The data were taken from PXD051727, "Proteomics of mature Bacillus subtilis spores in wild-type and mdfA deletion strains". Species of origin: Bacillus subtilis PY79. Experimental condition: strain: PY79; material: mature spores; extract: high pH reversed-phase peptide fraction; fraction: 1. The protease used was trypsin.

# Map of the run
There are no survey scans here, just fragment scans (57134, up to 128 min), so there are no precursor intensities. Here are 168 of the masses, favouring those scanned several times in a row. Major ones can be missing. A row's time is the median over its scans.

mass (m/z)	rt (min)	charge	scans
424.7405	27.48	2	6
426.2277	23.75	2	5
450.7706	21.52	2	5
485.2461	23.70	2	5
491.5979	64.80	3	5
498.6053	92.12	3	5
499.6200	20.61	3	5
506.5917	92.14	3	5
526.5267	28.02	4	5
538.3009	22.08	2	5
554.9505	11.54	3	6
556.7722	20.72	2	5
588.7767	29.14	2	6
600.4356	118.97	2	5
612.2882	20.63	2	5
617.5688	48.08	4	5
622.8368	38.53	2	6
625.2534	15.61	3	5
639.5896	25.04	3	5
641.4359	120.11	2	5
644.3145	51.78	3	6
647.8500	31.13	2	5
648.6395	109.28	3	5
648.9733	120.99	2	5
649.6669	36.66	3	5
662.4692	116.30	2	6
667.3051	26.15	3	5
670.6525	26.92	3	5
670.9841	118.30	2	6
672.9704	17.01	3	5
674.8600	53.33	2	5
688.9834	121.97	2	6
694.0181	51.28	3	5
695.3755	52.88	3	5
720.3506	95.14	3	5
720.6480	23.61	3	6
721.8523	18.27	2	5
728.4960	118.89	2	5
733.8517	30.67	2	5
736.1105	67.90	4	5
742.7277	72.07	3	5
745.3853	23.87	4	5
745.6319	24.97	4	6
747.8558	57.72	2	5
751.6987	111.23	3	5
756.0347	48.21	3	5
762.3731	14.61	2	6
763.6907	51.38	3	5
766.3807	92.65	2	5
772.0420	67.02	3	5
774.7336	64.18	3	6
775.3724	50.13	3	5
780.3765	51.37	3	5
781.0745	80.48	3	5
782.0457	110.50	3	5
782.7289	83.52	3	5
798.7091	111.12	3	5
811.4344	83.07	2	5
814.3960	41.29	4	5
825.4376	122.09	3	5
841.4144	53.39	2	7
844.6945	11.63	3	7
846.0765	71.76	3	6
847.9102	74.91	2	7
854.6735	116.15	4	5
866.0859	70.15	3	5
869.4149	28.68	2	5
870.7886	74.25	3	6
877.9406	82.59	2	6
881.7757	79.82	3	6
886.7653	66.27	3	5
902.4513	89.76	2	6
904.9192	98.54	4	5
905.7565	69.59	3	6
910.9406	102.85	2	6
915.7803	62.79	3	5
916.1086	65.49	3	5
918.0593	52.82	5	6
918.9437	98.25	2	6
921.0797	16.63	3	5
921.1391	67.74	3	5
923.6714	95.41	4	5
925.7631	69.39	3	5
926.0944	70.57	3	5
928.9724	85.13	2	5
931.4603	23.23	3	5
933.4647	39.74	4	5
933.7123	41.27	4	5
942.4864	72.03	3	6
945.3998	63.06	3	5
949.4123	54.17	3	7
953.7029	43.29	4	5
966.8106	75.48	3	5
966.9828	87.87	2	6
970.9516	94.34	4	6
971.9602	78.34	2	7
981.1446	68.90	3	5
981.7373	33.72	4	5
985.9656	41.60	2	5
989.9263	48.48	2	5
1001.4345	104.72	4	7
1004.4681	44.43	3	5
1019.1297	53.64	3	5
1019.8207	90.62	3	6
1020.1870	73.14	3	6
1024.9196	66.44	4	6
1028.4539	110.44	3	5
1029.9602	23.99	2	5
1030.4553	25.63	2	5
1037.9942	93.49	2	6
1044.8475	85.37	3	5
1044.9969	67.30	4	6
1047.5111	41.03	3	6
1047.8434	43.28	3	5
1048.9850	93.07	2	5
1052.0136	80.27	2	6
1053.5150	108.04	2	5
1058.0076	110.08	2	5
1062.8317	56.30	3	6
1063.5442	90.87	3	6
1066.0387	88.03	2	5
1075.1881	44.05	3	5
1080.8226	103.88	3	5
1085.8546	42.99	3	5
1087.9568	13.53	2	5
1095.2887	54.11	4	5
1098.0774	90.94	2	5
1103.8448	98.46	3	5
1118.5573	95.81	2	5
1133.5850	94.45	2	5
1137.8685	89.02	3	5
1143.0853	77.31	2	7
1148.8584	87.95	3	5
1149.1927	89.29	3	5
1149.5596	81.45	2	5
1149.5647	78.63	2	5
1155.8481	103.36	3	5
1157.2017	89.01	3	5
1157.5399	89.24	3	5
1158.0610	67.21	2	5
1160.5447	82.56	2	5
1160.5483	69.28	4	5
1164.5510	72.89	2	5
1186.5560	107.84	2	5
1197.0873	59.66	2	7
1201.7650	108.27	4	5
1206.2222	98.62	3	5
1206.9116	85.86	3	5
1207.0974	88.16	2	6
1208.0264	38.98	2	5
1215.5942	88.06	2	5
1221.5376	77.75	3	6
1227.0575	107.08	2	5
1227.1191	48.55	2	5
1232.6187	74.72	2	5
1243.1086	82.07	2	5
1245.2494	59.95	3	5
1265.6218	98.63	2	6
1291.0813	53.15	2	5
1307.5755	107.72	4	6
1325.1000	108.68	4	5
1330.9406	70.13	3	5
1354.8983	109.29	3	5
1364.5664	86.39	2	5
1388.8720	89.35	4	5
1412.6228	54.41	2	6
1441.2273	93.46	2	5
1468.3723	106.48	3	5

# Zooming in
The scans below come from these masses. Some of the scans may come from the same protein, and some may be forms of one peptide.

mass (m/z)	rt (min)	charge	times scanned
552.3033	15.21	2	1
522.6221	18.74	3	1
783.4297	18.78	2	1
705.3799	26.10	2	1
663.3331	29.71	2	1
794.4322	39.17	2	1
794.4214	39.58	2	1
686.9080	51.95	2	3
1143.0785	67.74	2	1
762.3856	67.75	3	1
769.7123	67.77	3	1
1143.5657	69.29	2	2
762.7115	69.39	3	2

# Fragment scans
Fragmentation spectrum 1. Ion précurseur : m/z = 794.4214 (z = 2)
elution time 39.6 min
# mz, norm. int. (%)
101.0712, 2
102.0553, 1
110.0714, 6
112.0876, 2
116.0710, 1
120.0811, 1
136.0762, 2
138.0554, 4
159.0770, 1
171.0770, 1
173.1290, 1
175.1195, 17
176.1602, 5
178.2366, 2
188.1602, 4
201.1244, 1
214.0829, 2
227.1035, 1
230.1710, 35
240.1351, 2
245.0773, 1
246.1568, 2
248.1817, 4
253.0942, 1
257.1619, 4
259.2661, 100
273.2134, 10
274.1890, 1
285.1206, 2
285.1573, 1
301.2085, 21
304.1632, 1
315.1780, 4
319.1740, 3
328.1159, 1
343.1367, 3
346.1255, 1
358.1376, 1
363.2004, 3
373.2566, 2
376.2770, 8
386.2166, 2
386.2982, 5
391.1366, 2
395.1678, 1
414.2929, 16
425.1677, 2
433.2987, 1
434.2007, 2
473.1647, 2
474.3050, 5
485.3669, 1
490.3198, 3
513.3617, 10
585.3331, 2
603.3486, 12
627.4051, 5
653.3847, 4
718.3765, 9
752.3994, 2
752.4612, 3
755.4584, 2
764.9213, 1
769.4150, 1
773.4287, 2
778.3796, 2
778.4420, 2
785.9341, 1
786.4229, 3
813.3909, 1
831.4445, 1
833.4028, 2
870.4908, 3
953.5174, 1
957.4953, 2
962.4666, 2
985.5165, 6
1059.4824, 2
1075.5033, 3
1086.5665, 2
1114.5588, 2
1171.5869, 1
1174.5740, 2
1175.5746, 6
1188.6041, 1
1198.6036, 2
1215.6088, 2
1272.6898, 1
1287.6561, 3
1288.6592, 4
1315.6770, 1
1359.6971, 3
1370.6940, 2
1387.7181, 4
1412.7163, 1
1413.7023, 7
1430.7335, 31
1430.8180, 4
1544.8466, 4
Putative peptide: [TMT6plex]-AIVNQDDETVVR
Reliability: 0.90
Source protein: UDP-N-acetylmuramoylalanine--D-glutamate ligase (murD, Q03522)
What each peak is:
Q immonium	101.0712
E immonium	102.0553
R-NH3 immonium	112.0876
y1	175.1195
cleaved tag	230.1710
y2-NH3	257.1619
a1	273.2134
y2	274.1890
b1	301.2085
internal DET-H2O	328.1159
internal DET	346.1255
internal NQD	358.1376
y3	373.2566
a2	386.2982
b2	414.2929
internal NQDD	473.1647
y4	474.3050
a3	485.3669
b3	513.3617
y5-H2O	585.3331
y5	603.3486
b4	627.4051
y6	718.3765
b5	755.4584
y7	833.4028
b6	870.4908
b7	985.5165
y9	1075.5033
a8	1086.5665
b8	1114.5588
y10	1174.5740
b9	1215.6088
y11	1287.6561
y11 iso1	1288.6592

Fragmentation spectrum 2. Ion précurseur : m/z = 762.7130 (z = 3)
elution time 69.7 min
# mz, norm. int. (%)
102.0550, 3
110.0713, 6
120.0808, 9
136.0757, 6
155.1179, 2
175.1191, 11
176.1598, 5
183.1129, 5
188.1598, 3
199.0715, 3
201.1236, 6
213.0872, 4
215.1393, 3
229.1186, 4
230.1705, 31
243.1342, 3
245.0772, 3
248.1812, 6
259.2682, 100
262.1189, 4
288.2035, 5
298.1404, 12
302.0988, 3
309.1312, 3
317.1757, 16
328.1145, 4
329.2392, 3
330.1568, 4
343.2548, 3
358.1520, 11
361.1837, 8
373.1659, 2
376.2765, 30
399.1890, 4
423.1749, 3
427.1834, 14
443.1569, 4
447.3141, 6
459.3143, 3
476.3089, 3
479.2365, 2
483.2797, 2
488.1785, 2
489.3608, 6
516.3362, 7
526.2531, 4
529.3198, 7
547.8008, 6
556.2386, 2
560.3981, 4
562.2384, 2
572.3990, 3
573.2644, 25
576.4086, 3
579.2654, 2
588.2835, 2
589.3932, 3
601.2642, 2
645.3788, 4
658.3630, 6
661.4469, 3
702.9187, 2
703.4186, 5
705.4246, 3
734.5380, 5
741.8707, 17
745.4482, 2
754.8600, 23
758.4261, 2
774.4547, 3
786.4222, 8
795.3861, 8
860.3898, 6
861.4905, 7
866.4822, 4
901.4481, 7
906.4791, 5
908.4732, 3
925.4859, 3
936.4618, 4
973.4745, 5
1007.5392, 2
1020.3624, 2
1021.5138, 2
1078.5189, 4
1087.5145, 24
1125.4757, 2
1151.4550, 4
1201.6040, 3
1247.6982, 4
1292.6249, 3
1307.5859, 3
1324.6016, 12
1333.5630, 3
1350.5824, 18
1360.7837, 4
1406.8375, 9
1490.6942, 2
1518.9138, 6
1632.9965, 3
Putative peptide: [TMT6plex]-LGEEQN[Deamidated]ADILIATDPDADR
Reliability: 0.98
Source protein: Phosphoglucomutase (pgcA, P18159)
What each peak is:
E immonium	102.0550
y1	175.1191
cleaved tag	230.1705
b1	343.2548
y3	361.1837
b3	529.3198
y5-NH3	556.2386
y5	573.2644
b4	658.3630
a5	758.4261
b5	786.4222
b6	901.4481
b8	1087.5145

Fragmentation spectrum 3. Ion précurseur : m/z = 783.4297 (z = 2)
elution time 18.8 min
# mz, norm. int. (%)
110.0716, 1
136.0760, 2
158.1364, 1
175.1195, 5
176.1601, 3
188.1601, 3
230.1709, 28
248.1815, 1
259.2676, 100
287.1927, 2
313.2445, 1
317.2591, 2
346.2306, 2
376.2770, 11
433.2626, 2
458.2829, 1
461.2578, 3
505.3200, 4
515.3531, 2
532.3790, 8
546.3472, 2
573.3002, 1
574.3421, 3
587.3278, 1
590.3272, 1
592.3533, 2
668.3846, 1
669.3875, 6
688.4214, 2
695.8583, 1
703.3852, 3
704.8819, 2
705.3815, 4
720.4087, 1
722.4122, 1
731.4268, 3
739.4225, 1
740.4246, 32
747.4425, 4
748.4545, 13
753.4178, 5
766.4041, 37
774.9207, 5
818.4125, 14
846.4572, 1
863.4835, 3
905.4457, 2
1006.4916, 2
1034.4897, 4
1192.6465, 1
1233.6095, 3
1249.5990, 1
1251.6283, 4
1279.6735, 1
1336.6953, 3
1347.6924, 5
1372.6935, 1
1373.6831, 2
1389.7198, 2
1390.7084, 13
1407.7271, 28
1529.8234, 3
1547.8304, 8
Putative peptide: [TMT6plex]-GSSLEDSEK[TMT6plex]R
Reliability: 0.99
Source protein: Phosphoglucomutase (pgcA, P18159)
What each peak is:
y1	175.1195
cleaved tag	230.1709
b1	287.1927
a2	346.2306
a3	433.2626
b3	461.2578
y2-NH3	515.3531
y2	532.3790
a4	546.3472
b4	574.3421
b5	703.3852
y4-NH3	731.4268
y4	748.4545
precursor-NH3 2+	774.9207
b6	818.4125
y5-NH3	846.4572
y5	863.4835
b7	905.4457
a8	1006.4916
b8	1034.4897
y8	1192.6465
y9	1279.6735

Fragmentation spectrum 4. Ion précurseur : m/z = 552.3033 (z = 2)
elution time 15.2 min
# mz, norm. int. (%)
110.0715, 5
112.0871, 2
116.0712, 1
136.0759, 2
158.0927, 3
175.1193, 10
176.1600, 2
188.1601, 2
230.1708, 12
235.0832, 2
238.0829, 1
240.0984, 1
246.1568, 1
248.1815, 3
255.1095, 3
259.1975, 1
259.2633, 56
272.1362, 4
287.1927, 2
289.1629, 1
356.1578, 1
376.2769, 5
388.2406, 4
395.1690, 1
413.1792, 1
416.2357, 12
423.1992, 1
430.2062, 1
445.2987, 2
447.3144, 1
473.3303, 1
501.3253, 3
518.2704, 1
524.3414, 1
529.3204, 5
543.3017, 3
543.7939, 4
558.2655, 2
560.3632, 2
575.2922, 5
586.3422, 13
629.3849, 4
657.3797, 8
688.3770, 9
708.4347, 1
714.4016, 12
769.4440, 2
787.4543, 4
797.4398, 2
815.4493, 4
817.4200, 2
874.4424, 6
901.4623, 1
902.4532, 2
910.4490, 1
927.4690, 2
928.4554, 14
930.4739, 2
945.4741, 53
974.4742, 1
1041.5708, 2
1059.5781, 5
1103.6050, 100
Putative peptide: [TMT6plex]-GEIGAGTNR
Reliability: 0.99
Source protein: Phosphoglucomutase (pgcA, P18159)
What each peak is:
R-NH3 immonium	112.0871
y1-NH3	158.0927
y1	175.1193
cleaved tag	230.1708
a1	259.1975
y2-NH3	272.1362
b1	287.1927
y2	289.1629
a2	388.2406
b2	416.2357
y4-NH3	430.2062
a3	501.3253
y5	518.2704
b3	529.3204
precursor-H2O 2+	543.3017
precursor-NH3 2+	543.7939
y6-NH3	558.2655
y6	575.2922
b4	586.3422
a5	629.3849
b5	657.3797
y7	688.3770
b6	714.4016
a7	787.4543
b7-H2O	797.4398
b7	815.4493
y8	817.4200
precursor	1103.6050

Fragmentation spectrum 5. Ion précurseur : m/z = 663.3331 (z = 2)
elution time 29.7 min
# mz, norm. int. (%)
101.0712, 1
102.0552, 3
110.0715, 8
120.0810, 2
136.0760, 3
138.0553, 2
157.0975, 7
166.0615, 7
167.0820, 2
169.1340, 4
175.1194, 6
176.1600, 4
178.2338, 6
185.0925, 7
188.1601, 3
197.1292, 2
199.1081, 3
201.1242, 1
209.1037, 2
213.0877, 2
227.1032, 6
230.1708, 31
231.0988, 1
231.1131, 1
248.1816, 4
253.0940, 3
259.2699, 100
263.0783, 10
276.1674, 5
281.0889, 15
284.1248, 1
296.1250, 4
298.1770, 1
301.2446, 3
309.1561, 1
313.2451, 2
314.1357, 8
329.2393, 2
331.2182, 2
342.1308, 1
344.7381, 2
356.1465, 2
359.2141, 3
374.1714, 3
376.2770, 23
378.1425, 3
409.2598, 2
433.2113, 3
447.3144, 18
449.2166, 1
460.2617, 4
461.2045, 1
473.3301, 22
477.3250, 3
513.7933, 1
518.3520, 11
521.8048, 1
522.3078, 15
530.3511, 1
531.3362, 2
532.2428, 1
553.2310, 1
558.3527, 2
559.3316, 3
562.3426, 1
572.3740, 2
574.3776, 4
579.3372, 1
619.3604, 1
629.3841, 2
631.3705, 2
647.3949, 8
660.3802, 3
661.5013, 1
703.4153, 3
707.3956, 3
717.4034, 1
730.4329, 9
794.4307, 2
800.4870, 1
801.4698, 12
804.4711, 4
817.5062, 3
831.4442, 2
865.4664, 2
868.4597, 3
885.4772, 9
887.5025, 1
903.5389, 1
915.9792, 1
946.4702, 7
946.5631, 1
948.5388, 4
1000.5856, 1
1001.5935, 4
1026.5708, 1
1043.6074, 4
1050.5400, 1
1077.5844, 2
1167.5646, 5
Putative peptide: SPEFAM[Oxidation]EAAK[TMT6plex]
Reliability: 0.99
Source protein: Phosphoglucomutase (pgcA, P18159)
What each peak is:
E immonium	102.0552
F immonium	120.0810
a2	157.0975
b2-H2O	167.0820
b2	185.0925
cleaved tag	230.1708
b3-H2O	296.1250
b3	314.1357
y1	376.2770
a4	433.2113
y2	447.3144
b4	461.2045
y3	518.3520
b5	532.2428
y4-H2O	629.3841
y4	647.3949
y5-CH4SO	730.4329
y5	794.4307
y6-CH4SO	801.4698
y6	865.4664
y7-CH4SO	948.5388
y8-CH4SO	1077.5844

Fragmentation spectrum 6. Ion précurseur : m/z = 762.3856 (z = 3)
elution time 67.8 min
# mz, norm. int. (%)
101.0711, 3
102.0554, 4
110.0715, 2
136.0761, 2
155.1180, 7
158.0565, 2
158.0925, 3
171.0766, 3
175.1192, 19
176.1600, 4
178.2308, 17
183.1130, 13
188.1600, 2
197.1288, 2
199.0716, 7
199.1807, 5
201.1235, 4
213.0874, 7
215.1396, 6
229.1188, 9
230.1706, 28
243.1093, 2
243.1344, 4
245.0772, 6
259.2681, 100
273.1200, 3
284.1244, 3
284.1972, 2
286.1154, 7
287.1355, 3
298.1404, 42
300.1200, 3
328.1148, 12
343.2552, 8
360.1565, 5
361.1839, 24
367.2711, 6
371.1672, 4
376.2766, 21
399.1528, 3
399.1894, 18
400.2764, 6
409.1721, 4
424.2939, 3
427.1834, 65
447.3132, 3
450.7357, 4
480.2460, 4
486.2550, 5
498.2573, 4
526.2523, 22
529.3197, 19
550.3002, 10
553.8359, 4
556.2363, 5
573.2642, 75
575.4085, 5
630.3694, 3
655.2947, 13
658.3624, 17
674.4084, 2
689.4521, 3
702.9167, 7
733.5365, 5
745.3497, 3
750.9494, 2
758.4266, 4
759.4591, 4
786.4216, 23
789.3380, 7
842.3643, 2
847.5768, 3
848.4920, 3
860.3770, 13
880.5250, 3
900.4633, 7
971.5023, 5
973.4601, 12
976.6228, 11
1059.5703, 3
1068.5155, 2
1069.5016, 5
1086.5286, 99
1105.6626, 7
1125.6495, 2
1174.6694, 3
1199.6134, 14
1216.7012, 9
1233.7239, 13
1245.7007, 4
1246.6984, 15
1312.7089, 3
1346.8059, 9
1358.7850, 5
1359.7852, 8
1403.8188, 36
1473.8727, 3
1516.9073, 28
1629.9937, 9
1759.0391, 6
Against scan 2, this peptide measures about 0.98 Da lighter. The peaks in common include that scan's b1, b3, b4, b5, y1, y3 and y5. Moved by the same mass: that scan's b6 to 900.4633, b8 to 1086.5286.
Putative peptide: [TMT6plex]-LGEEQNADILIATDPDADR
Reliability: 0.99
Source protein: Phosphoglucomutase (pgcA, P18159)
What each peak is:
Q immonium	101.0711
E immonium	102.0554
y1-NH3	158.0925
y1	175.1192
cleaved tag	230.1706
y2-NH3	273.1200
internal PDA	284.1244
y5 2+	287.1355
internal DPD	328.1148
b1	343.2552
y3	361.1839
internal DPDA	399.1528
b2	400.2764
b3	529.3197
y5-NH3	556.2363
y5	573.2642
a4	630.3694
b4	658.3624
a5	758.4266
b5	786.4216
y7	789.3380
y8-H2O	842.3643
y8	860.3770
b6	900.4633
b7	971.5023
y9	973.4601
b8-H2O	1068.5155
b8-NH3	1069.5016
b8	1086.5286
b9	1199.6134
b10	1312.7089

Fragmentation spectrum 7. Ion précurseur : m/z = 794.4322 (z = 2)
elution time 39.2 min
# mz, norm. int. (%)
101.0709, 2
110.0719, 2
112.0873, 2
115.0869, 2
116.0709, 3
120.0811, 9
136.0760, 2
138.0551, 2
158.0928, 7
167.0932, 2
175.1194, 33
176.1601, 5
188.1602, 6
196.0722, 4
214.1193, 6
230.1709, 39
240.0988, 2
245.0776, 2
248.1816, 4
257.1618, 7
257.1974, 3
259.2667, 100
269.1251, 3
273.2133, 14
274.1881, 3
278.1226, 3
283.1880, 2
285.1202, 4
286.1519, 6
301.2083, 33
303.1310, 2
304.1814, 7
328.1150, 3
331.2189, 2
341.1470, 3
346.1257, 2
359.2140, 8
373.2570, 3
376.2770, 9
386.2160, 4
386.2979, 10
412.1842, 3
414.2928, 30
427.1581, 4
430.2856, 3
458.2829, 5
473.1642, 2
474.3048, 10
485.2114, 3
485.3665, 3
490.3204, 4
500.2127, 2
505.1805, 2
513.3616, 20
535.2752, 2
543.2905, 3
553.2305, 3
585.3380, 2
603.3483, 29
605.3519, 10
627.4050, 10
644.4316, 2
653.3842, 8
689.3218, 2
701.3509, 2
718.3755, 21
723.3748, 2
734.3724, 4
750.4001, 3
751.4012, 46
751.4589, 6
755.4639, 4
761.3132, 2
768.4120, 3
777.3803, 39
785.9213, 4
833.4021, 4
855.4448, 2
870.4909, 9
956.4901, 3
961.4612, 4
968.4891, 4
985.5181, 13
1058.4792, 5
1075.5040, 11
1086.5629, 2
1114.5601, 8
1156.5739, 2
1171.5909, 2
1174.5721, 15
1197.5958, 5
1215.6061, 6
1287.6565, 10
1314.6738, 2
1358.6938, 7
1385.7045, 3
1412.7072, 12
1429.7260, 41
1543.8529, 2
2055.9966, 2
Same precursor as scan 1 and at about the same time. Recurring here: that scan's y3, y4, y5, y6, y7, y9, y10 and y11.
Putative peptide: [TMT6plex]-AIVNQDDETVVR
Reliability: 0.99
Source protein: UDP-N-acetylmuramoylalanine--D-glutamate ligase (murD, Q03522)
What each peak is:
Q immonium	101.0709
R-NH3 immonium	112.0873
y1-NH3	158.0928
y1	175.1194
internal VN	214.1193
cleaved tag	230.1709
internal DE	245.0776
y2-NH3	257.1618
a1	273.2133
y2	274.1881
b1	301.2083
internal DET-H2O	328.1150
internal DET	346.1257
y3	373.2570
a2	386.2979
b2	414.2928
internal NQDD	473.1642
y4	474.3048
a3	485.3665
b3	513.3616
y5-H2O	585.3380
y5	603.3483
b4	627.4050
y6-NH3	701.3509
y6	718.3755
b5	755.4639
precursor-NH3 2+	785.9213
y7	833.4021
b6	870.4909
y8	961.4612
b7-NH3	968.4891
b7	985.5181
y9-NH3	1058.4792
y9	1075.5040
a8	1086.5629
b8	1114.5601
y10	1174.5721
b9-H2O	1197.5958
b9	1215.6061
y11	1287.6565
b10	1314.6738

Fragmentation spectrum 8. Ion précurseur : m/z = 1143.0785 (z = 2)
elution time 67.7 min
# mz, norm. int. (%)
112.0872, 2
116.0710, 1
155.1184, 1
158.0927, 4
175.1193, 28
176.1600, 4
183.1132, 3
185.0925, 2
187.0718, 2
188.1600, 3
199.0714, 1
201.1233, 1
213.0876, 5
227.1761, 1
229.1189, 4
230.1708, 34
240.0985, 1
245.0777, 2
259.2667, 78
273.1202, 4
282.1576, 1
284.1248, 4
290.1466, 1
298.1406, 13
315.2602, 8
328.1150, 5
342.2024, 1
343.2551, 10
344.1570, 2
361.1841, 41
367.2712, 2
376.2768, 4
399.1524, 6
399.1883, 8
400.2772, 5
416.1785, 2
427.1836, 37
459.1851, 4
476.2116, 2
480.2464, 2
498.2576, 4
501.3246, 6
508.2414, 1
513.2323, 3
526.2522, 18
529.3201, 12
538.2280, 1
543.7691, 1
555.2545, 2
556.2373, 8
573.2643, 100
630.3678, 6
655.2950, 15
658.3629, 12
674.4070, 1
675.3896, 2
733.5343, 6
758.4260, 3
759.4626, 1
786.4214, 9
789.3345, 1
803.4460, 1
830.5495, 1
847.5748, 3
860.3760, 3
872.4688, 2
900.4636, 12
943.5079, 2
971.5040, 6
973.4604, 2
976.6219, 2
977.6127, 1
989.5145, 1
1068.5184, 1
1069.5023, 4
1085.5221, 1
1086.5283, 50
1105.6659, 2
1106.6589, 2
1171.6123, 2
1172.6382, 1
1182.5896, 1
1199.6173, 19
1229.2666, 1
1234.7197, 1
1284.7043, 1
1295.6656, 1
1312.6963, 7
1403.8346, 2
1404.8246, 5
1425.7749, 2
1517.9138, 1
The same neutral mass as scan 6, in a different charge state and at about the same time. Shared peaks include scan 6's b9, b10, y1, y3, y5, y7, y8 and y9.
Putative peptide: [TMT6plex]-LGEEQNADILIATDPDADR
Reliability: 0.99
Source protein: Phosphoglucomutase (pgcA, P18159)
What each peak is:
R-NH3 immonium	112.0872
y1-NH3	158.0927
y1	175.1193
internal DP-CO	185.0925
internal GE	187.0718
internal DI-CO	201.1233
internal DP	213.0876
internal IL	227.1761
internal DI	229.1189
cleaved tag	230.1708
y2-NH3	273.1202
internal PDA	284.1248
y2	290.1466
a1	315.2602
internal DPD	328.1150
internal DIL	342.2024
b1	343.2551
y3-NH3	344.1570
y3	361.1841
internal DPDA	399.1524
b2	400.2772
y4-NH3	459.1851
y4	476.2116
a3	501.3246
b3	529.3201
y5-H2O	555.2545
y5-NH3	556.2373
y5	573.2643
a4	630.3678
b4	658.3629
a5	758.4260
b5	786.4214
y7	789.3345
y8	860.3760
a6	872.4688
b6	900.4636
a7	943.5079
b7	971.5040
y9	973.4604
b8-H2O	1068.5184
b8-NH3	1069.5023
b8	1086.5283
a9	1171.6123
b9-NH3	1182.5896
b9	1199.6173
a10	1284.7043
b10-NH3	1295.6656
b10	1312.6963
b11	1425.7749

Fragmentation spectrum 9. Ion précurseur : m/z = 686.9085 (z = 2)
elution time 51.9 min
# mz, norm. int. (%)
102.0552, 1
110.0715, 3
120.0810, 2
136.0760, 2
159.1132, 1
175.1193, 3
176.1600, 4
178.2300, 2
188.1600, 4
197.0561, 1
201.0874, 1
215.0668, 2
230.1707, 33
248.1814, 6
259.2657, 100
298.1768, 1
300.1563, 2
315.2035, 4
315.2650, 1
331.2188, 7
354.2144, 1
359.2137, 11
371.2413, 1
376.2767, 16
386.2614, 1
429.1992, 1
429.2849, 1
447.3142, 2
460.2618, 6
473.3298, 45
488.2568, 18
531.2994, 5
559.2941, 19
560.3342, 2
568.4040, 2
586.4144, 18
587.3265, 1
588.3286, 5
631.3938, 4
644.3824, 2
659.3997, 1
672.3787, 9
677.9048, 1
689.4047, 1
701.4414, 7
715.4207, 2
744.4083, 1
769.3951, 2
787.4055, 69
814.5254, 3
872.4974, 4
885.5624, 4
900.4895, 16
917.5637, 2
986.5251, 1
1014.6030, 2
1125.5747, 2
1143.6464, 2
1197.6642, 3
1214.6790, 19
Putative peptide: [TMT6plex]-EEAIDLPK[TMT6plex]
Reliability: 0.99
Source protein: Phosphoglucomutase (pgcA, P18159)
What each peak is:
E immonium	102.0552
internal EA	201.0874
cleaved tag	230.1707
internal AID	300.1563
a1	331.2188
b1	359.2137
y1	376.2767
internal EAID	429.1992
a2	460.2618
y2	473.3298
b2	488.2568
a3	531.2994
b3	559.2941
y3-H2O	568.4040
y3	586.4144
a4	644.3824
b4	672.3787
precursor-H2O 2+	677.9048
y4	701.4414
b5-H2O	769.3951
b5	787.4055
y5	814.5254
a6	872.4974
y6	885.5624
b6	900.4895
y7	1014.6030

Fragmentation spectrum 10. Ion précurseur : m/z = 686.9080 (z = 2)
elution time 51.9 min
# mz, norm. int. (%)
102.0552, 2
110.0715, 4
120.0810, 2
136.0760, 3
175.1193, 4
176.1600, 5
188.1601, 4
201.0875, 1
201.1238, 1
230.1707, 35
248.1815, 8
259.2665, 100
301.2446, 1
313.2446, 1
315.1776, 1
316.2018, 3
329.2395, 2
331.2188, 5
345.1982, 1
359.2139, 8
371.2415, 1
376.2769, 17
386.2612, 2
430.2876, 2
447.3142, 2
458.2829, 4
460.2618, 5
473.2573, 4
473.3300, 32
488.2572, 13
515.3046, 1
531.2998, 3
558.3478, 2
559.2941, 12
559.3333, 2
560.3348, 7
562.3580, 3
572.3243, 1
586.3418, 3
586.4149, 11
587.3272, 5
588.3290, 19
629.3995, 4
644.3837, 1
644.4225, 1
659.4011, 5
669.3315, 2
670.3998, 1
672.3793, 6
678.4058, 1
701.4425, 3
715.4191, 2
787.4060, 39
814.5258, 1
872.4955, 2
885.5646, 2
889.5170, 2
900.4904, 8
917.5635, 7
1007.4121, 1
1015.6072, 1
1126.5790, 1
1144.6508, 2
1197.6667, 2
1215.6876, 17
Same precursor as scan 9 and at about the same time. The peaks in common include that scan's b5, b6, y1, y2, y3, y4, y5 and y6.
Putative peptide: [TMT6plex]-EEAIDLPK[TMT6plex]
Reliability: 0.99
Source protein: Phosphoglucomutase (pgcA, P18159)
What each peak is:
E immonium	102.0552
cleaved tag	230.1707
a1	331.2188
b1	359.2139
y1	376.2769
a2	460.2618
y2	473.3300
b2	488.2572
a3	531.2998
b3	559.2941
y3	586.4149
a4	644.3837
b4	672.3793
y4	701.4425
b5	787.4060
y5	814.5258
a6	872.4955
y6	885.5646
b6	900.4904

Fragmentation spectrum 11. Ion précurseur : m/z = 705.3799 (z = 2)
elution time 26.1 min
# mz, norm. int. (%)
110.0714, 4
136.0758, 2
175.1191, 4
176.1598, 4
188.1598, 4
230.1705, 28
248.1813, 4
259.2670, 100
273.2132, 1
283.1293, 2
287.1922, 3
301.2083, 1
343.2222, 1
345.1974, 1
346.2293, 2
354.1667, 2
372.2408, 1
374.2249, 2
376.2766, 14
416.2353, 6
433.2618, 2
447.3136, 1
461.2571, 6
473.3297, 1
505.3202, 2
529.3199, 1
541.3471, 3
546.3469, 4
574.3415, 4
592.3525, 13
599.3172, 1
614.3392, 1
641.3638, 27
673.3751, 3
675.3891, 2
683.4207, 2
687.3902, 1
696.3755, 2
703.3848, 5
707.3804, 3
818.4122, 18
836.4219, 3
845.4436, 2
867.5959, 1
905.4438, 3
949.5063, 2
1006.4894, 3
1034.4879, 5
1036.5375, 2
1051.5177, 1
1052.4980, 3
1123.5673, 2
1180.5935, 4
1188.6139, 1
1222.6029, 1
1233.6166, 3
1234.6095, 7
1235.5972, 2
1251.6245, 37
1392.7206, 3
Relative to scan 3, the neutral mass is about 156.10 Da lighter. Shared peaks include scan 3's b1, b3, b4, b5, b6, b7 and b8. Moved by the same mass: that scan's y2 to 376.2766 (y1 here), y4 to 592.3525 (y3 here), y5 to 707.3804 (y4 here), y8 to 1036.5375 (y7 here), y9 to 1123.5673 (y8 here).
Putative peptide: [TMT6plex]-GSSLEDSEK[TMT6plex]
Reliability: 0.99
Source protein: Phosphoglucomutase (pgcA, P18159)
What each peak is:
cleaved tag	230.1705
b1	287.1922
a2	346.2293
b2	374.2249
y1	376.2766
a3	433.2618
b3	461.2571
y2	505.3202
a4	546.3469
b4	574.3415
y3	592.3525
a5	675.3891
precursor-H2O 2+	696.3755
b5	703.3848
y4	707.3804
b6	818.4122
y5	836.4219
b7	905.4438
y6	949.5063
a8	1006.4894
b8	1034.4879
y7	1036.5375
y8	1123.5673

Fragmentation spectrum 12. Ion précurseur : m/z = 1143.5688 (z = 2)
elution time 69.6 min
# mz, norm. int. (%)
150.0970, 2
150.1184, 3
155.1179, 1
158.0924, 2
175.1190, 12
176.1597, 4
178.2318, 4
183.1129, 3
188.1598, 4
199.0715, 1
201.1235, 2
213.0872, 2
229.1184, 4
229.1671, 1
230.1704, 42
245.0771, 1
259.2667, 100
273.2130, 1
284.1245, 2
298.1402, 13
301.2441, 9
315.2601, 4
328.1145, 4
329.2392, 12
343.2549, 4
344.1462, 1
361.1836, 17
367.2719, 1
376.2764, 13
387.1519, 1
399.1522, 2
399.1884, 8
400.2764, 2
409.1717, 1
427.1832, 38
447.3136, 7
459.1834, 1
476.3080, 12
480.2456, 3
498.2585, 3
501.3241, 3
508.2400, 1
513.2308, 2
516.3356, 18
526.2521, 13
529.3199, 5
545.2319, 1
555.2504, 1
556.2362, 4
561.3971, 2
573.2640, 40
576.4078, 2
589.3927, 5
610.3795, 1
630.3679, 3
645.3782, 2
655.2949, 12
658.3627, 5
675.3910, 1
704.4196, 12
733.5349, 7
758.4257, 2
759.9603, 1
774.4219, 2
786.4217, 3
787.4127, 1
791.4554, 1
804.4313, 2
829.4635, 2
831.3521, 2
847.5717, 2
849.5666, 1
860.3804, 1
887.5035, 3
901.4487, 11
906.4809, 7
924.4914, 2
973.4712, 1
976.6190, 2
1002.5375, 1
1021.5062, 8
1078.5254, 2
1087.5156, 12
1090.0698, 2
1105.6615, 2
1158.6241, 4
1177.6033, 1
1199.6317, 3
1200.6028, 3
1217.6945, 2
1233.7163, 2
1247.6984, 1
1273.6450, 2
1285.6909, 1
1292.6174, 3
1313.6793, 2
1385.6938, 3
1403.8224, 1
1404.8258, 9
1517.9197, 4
Same neutral mass as scan 2, in a different charge state and at about the same time. The peaks in common include that scan's b3, b4, b5, b6, b8, y1, y3 and y5.
Putative peptide: [TMT6plex]-LGEEQN[Deamidated]ADILIATDPDADR
Reliability: 0.95
Close rivals: [TMT6plex]-LGEEQ[Deamidated]NADILIATDPDADR (prob. 0.05)
Source protein: Phosphoglucomutase (pgcA, P18159)
What each peak is (best match):
y1-NH3	158.0924
y1	175.1190
cleaved tag	230.1704
internal PDA	284.1245
a1	315.2601
internal DPD	328.1145
b1	343.2549
y3	361.1836
internal EEQ	387.1519
internal DPDA	399.1522
b2	400.2764
y4-NH3	459.1834
a3	501.3241
b3	529.3199
y5-H2O	555.2504
y5-NH3	556.2362
y5	573.2640
a4	630.3679
b4	658.3627
a5	758.4257
b5	786.4217
y8	860.3804
b6	901.4487
b8	1087.5156
y11	1199.6317
b9	1200.6028
a10	1285.6909
b10	1313.6793
y13	1385.6938

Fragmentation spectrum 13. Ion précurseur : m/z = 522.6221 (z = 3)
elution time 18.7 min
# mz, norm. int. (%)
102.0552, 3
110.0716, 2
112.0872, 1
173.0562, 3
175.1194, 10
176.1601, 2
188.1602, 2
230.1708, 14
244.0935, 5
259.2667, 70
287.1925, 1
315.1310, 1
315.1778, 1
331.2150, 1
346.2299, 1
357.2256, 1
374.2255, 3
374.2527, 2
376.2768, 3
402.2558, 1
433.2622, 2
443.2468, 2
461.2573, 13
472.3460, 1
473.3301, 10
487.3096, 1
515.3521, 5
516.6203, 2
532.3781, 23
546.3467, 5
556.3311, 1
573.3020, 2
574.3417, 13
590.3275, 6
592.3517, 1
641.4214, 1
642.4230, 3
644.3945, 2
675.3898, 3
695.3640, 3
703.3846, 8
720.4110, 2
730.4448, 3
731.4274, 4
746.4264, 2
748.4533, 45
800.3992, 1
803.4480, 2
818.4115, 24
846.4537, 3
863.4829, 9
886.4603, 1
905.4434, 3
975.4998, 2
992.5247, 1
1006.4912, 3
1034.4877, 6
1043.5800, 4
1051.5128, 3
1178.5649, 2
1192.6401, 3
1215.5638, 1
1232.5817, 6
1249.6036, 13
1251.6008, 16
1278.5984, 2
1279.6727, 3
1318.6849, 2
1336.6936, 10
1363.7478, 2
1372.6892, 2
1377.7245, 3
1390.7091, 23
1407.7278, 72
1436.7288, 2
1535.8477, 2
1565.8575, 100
Same neutral mass as scan 3, in a different charge state and at about the same time. Shared peaks include scan 3's b7, b8, y1, y2, y4, y5, y8 and y9.
Putative peptide: [TMT6plex]-GSSLEDSEK[TMT6plex]R
Reliability: 0.99
Source protein: Phosphoglucomutase (pgcA, P18159)
What each peak is:
E immonium	102.0552
R-NH3 immonium	112.0872
y1	175.1194
cleaved tag	230.1708
b1	287.1925
y3 2+	331.2150
a2	346.2299
b2	374.2255
a3	433.2622
b3-H2O	443.2468
b3	461.2573
y2-NH3	515.3521
precursor-H2O 3+	516.6203
y2	532.3781
a4	546.3467
b4-H2O	556.3311
b4	574.3417
y3-NH3	644.3945
a5	675.3898
b5	703.3846
y4-H2O	730.4448
y4-NH3	731.4274
y4	748.4533
b6-H2O	800.3992
b6	818.4115
y5-NH3	846.4537
y5	863.4829
b7	905.4434
y6-NH3	975.4998
y6	992.5247
a8	1006.4912
b8	1034.4877
y8	1192.6401
y9	1279.6727
precursor	1565.8575

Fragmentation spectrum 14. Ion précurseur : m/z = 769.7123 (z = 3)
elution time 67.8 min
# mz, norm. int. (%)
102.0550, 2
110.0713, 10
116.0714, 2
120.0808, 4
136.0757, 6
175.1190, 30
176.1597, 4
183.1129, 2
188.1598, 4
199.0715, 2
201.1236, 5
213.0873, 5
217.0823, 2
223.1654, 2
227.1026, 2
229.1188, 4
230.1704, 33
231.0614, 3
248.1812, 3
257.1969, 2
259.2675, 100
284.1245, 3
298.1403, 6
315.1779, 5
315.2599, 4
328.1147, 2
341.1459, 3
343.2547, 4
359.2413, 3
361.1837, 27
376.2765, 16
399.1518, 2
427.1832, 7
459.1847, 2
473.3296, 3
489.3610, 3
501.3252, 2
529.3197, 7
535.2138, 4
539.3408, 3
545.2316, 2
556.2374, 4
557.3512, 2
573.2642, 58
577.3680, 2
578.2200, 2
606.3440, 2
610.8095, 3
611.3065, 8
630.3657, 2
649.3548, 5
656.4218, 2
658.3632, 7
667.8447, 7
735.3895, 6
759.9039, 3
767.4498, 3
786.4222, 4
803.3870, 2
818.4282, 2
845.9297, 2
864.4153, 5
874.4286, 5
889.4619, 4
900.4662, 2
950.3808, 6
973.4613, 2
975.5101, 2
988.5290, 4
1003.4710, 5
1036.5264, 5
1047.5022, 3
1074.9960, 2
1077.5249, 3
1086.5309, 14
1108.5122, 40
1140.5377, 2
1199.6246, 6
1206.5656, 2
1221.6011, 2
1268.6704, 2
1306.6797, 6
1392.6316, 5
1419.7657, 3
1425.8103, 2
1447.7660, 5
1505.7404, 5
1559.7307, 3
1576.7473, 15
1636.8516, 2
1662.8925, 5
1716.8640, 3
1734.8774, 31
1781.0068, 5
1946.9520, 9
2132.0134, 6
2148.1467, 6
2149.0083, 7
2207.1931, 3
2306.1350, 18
Putative peptide: unassigned

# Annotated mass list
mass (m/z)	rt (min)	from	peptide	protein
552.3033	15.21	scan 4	[TMT6plex]-GEIGAGTNR	pgcA
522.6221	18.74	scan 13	[TMT6plex]-GSSLEDSEK[TMT6plex]R	pgcA
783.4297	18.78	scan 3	[TMT6plex]-GSSLEDSEK[TMT6plex]R	pgcA
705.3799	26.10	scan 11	[TMT6plex]-GSSLEDSEK[TMT6plex]	pgcA
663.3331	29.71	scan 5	SPEFAM[Oxidation]EAAK[TMT6plex]	pgcA
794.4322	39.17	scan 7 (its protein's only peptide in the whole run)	[TMT6plex]-AIVNQDDETVVR	murD (rests on one peptide)
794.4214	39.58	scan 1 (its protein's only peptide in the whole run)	[TMT6plex]-AIVNQDDETVVR	murD (rests on one peptide)
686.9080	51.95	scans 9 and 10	[TMT6plex]-EEAIDLPK[TMT6plex]	pgcA
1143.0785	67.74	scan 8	[TMT6plex]-LGEEQNADILIATDPDADR	pgcA
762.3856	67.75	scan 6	[TMT6plex]-LGEEQNADILIATDPDADR	pgcA
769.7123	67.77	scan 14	no label	-
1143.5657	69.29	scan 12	[TMT6plex]-LGEEQN[Deamidated]ADILIATDPDADR (site uncertain)	pgcA
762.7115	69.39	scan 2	[TMT6plex]-LGEEQN[Deamidated]ADILIATDPDADR	pgcA

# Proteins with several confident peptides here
- Scans 2, 3, 4, 5, 6, 8, 9, 10, 11, 12 and 13: 6 peptides of Phosphoglucomutase (pgcA, P18159). These scans cover residues 51-59, 98-107, 290-308, 511-518 and 551-560 of its 581 residues.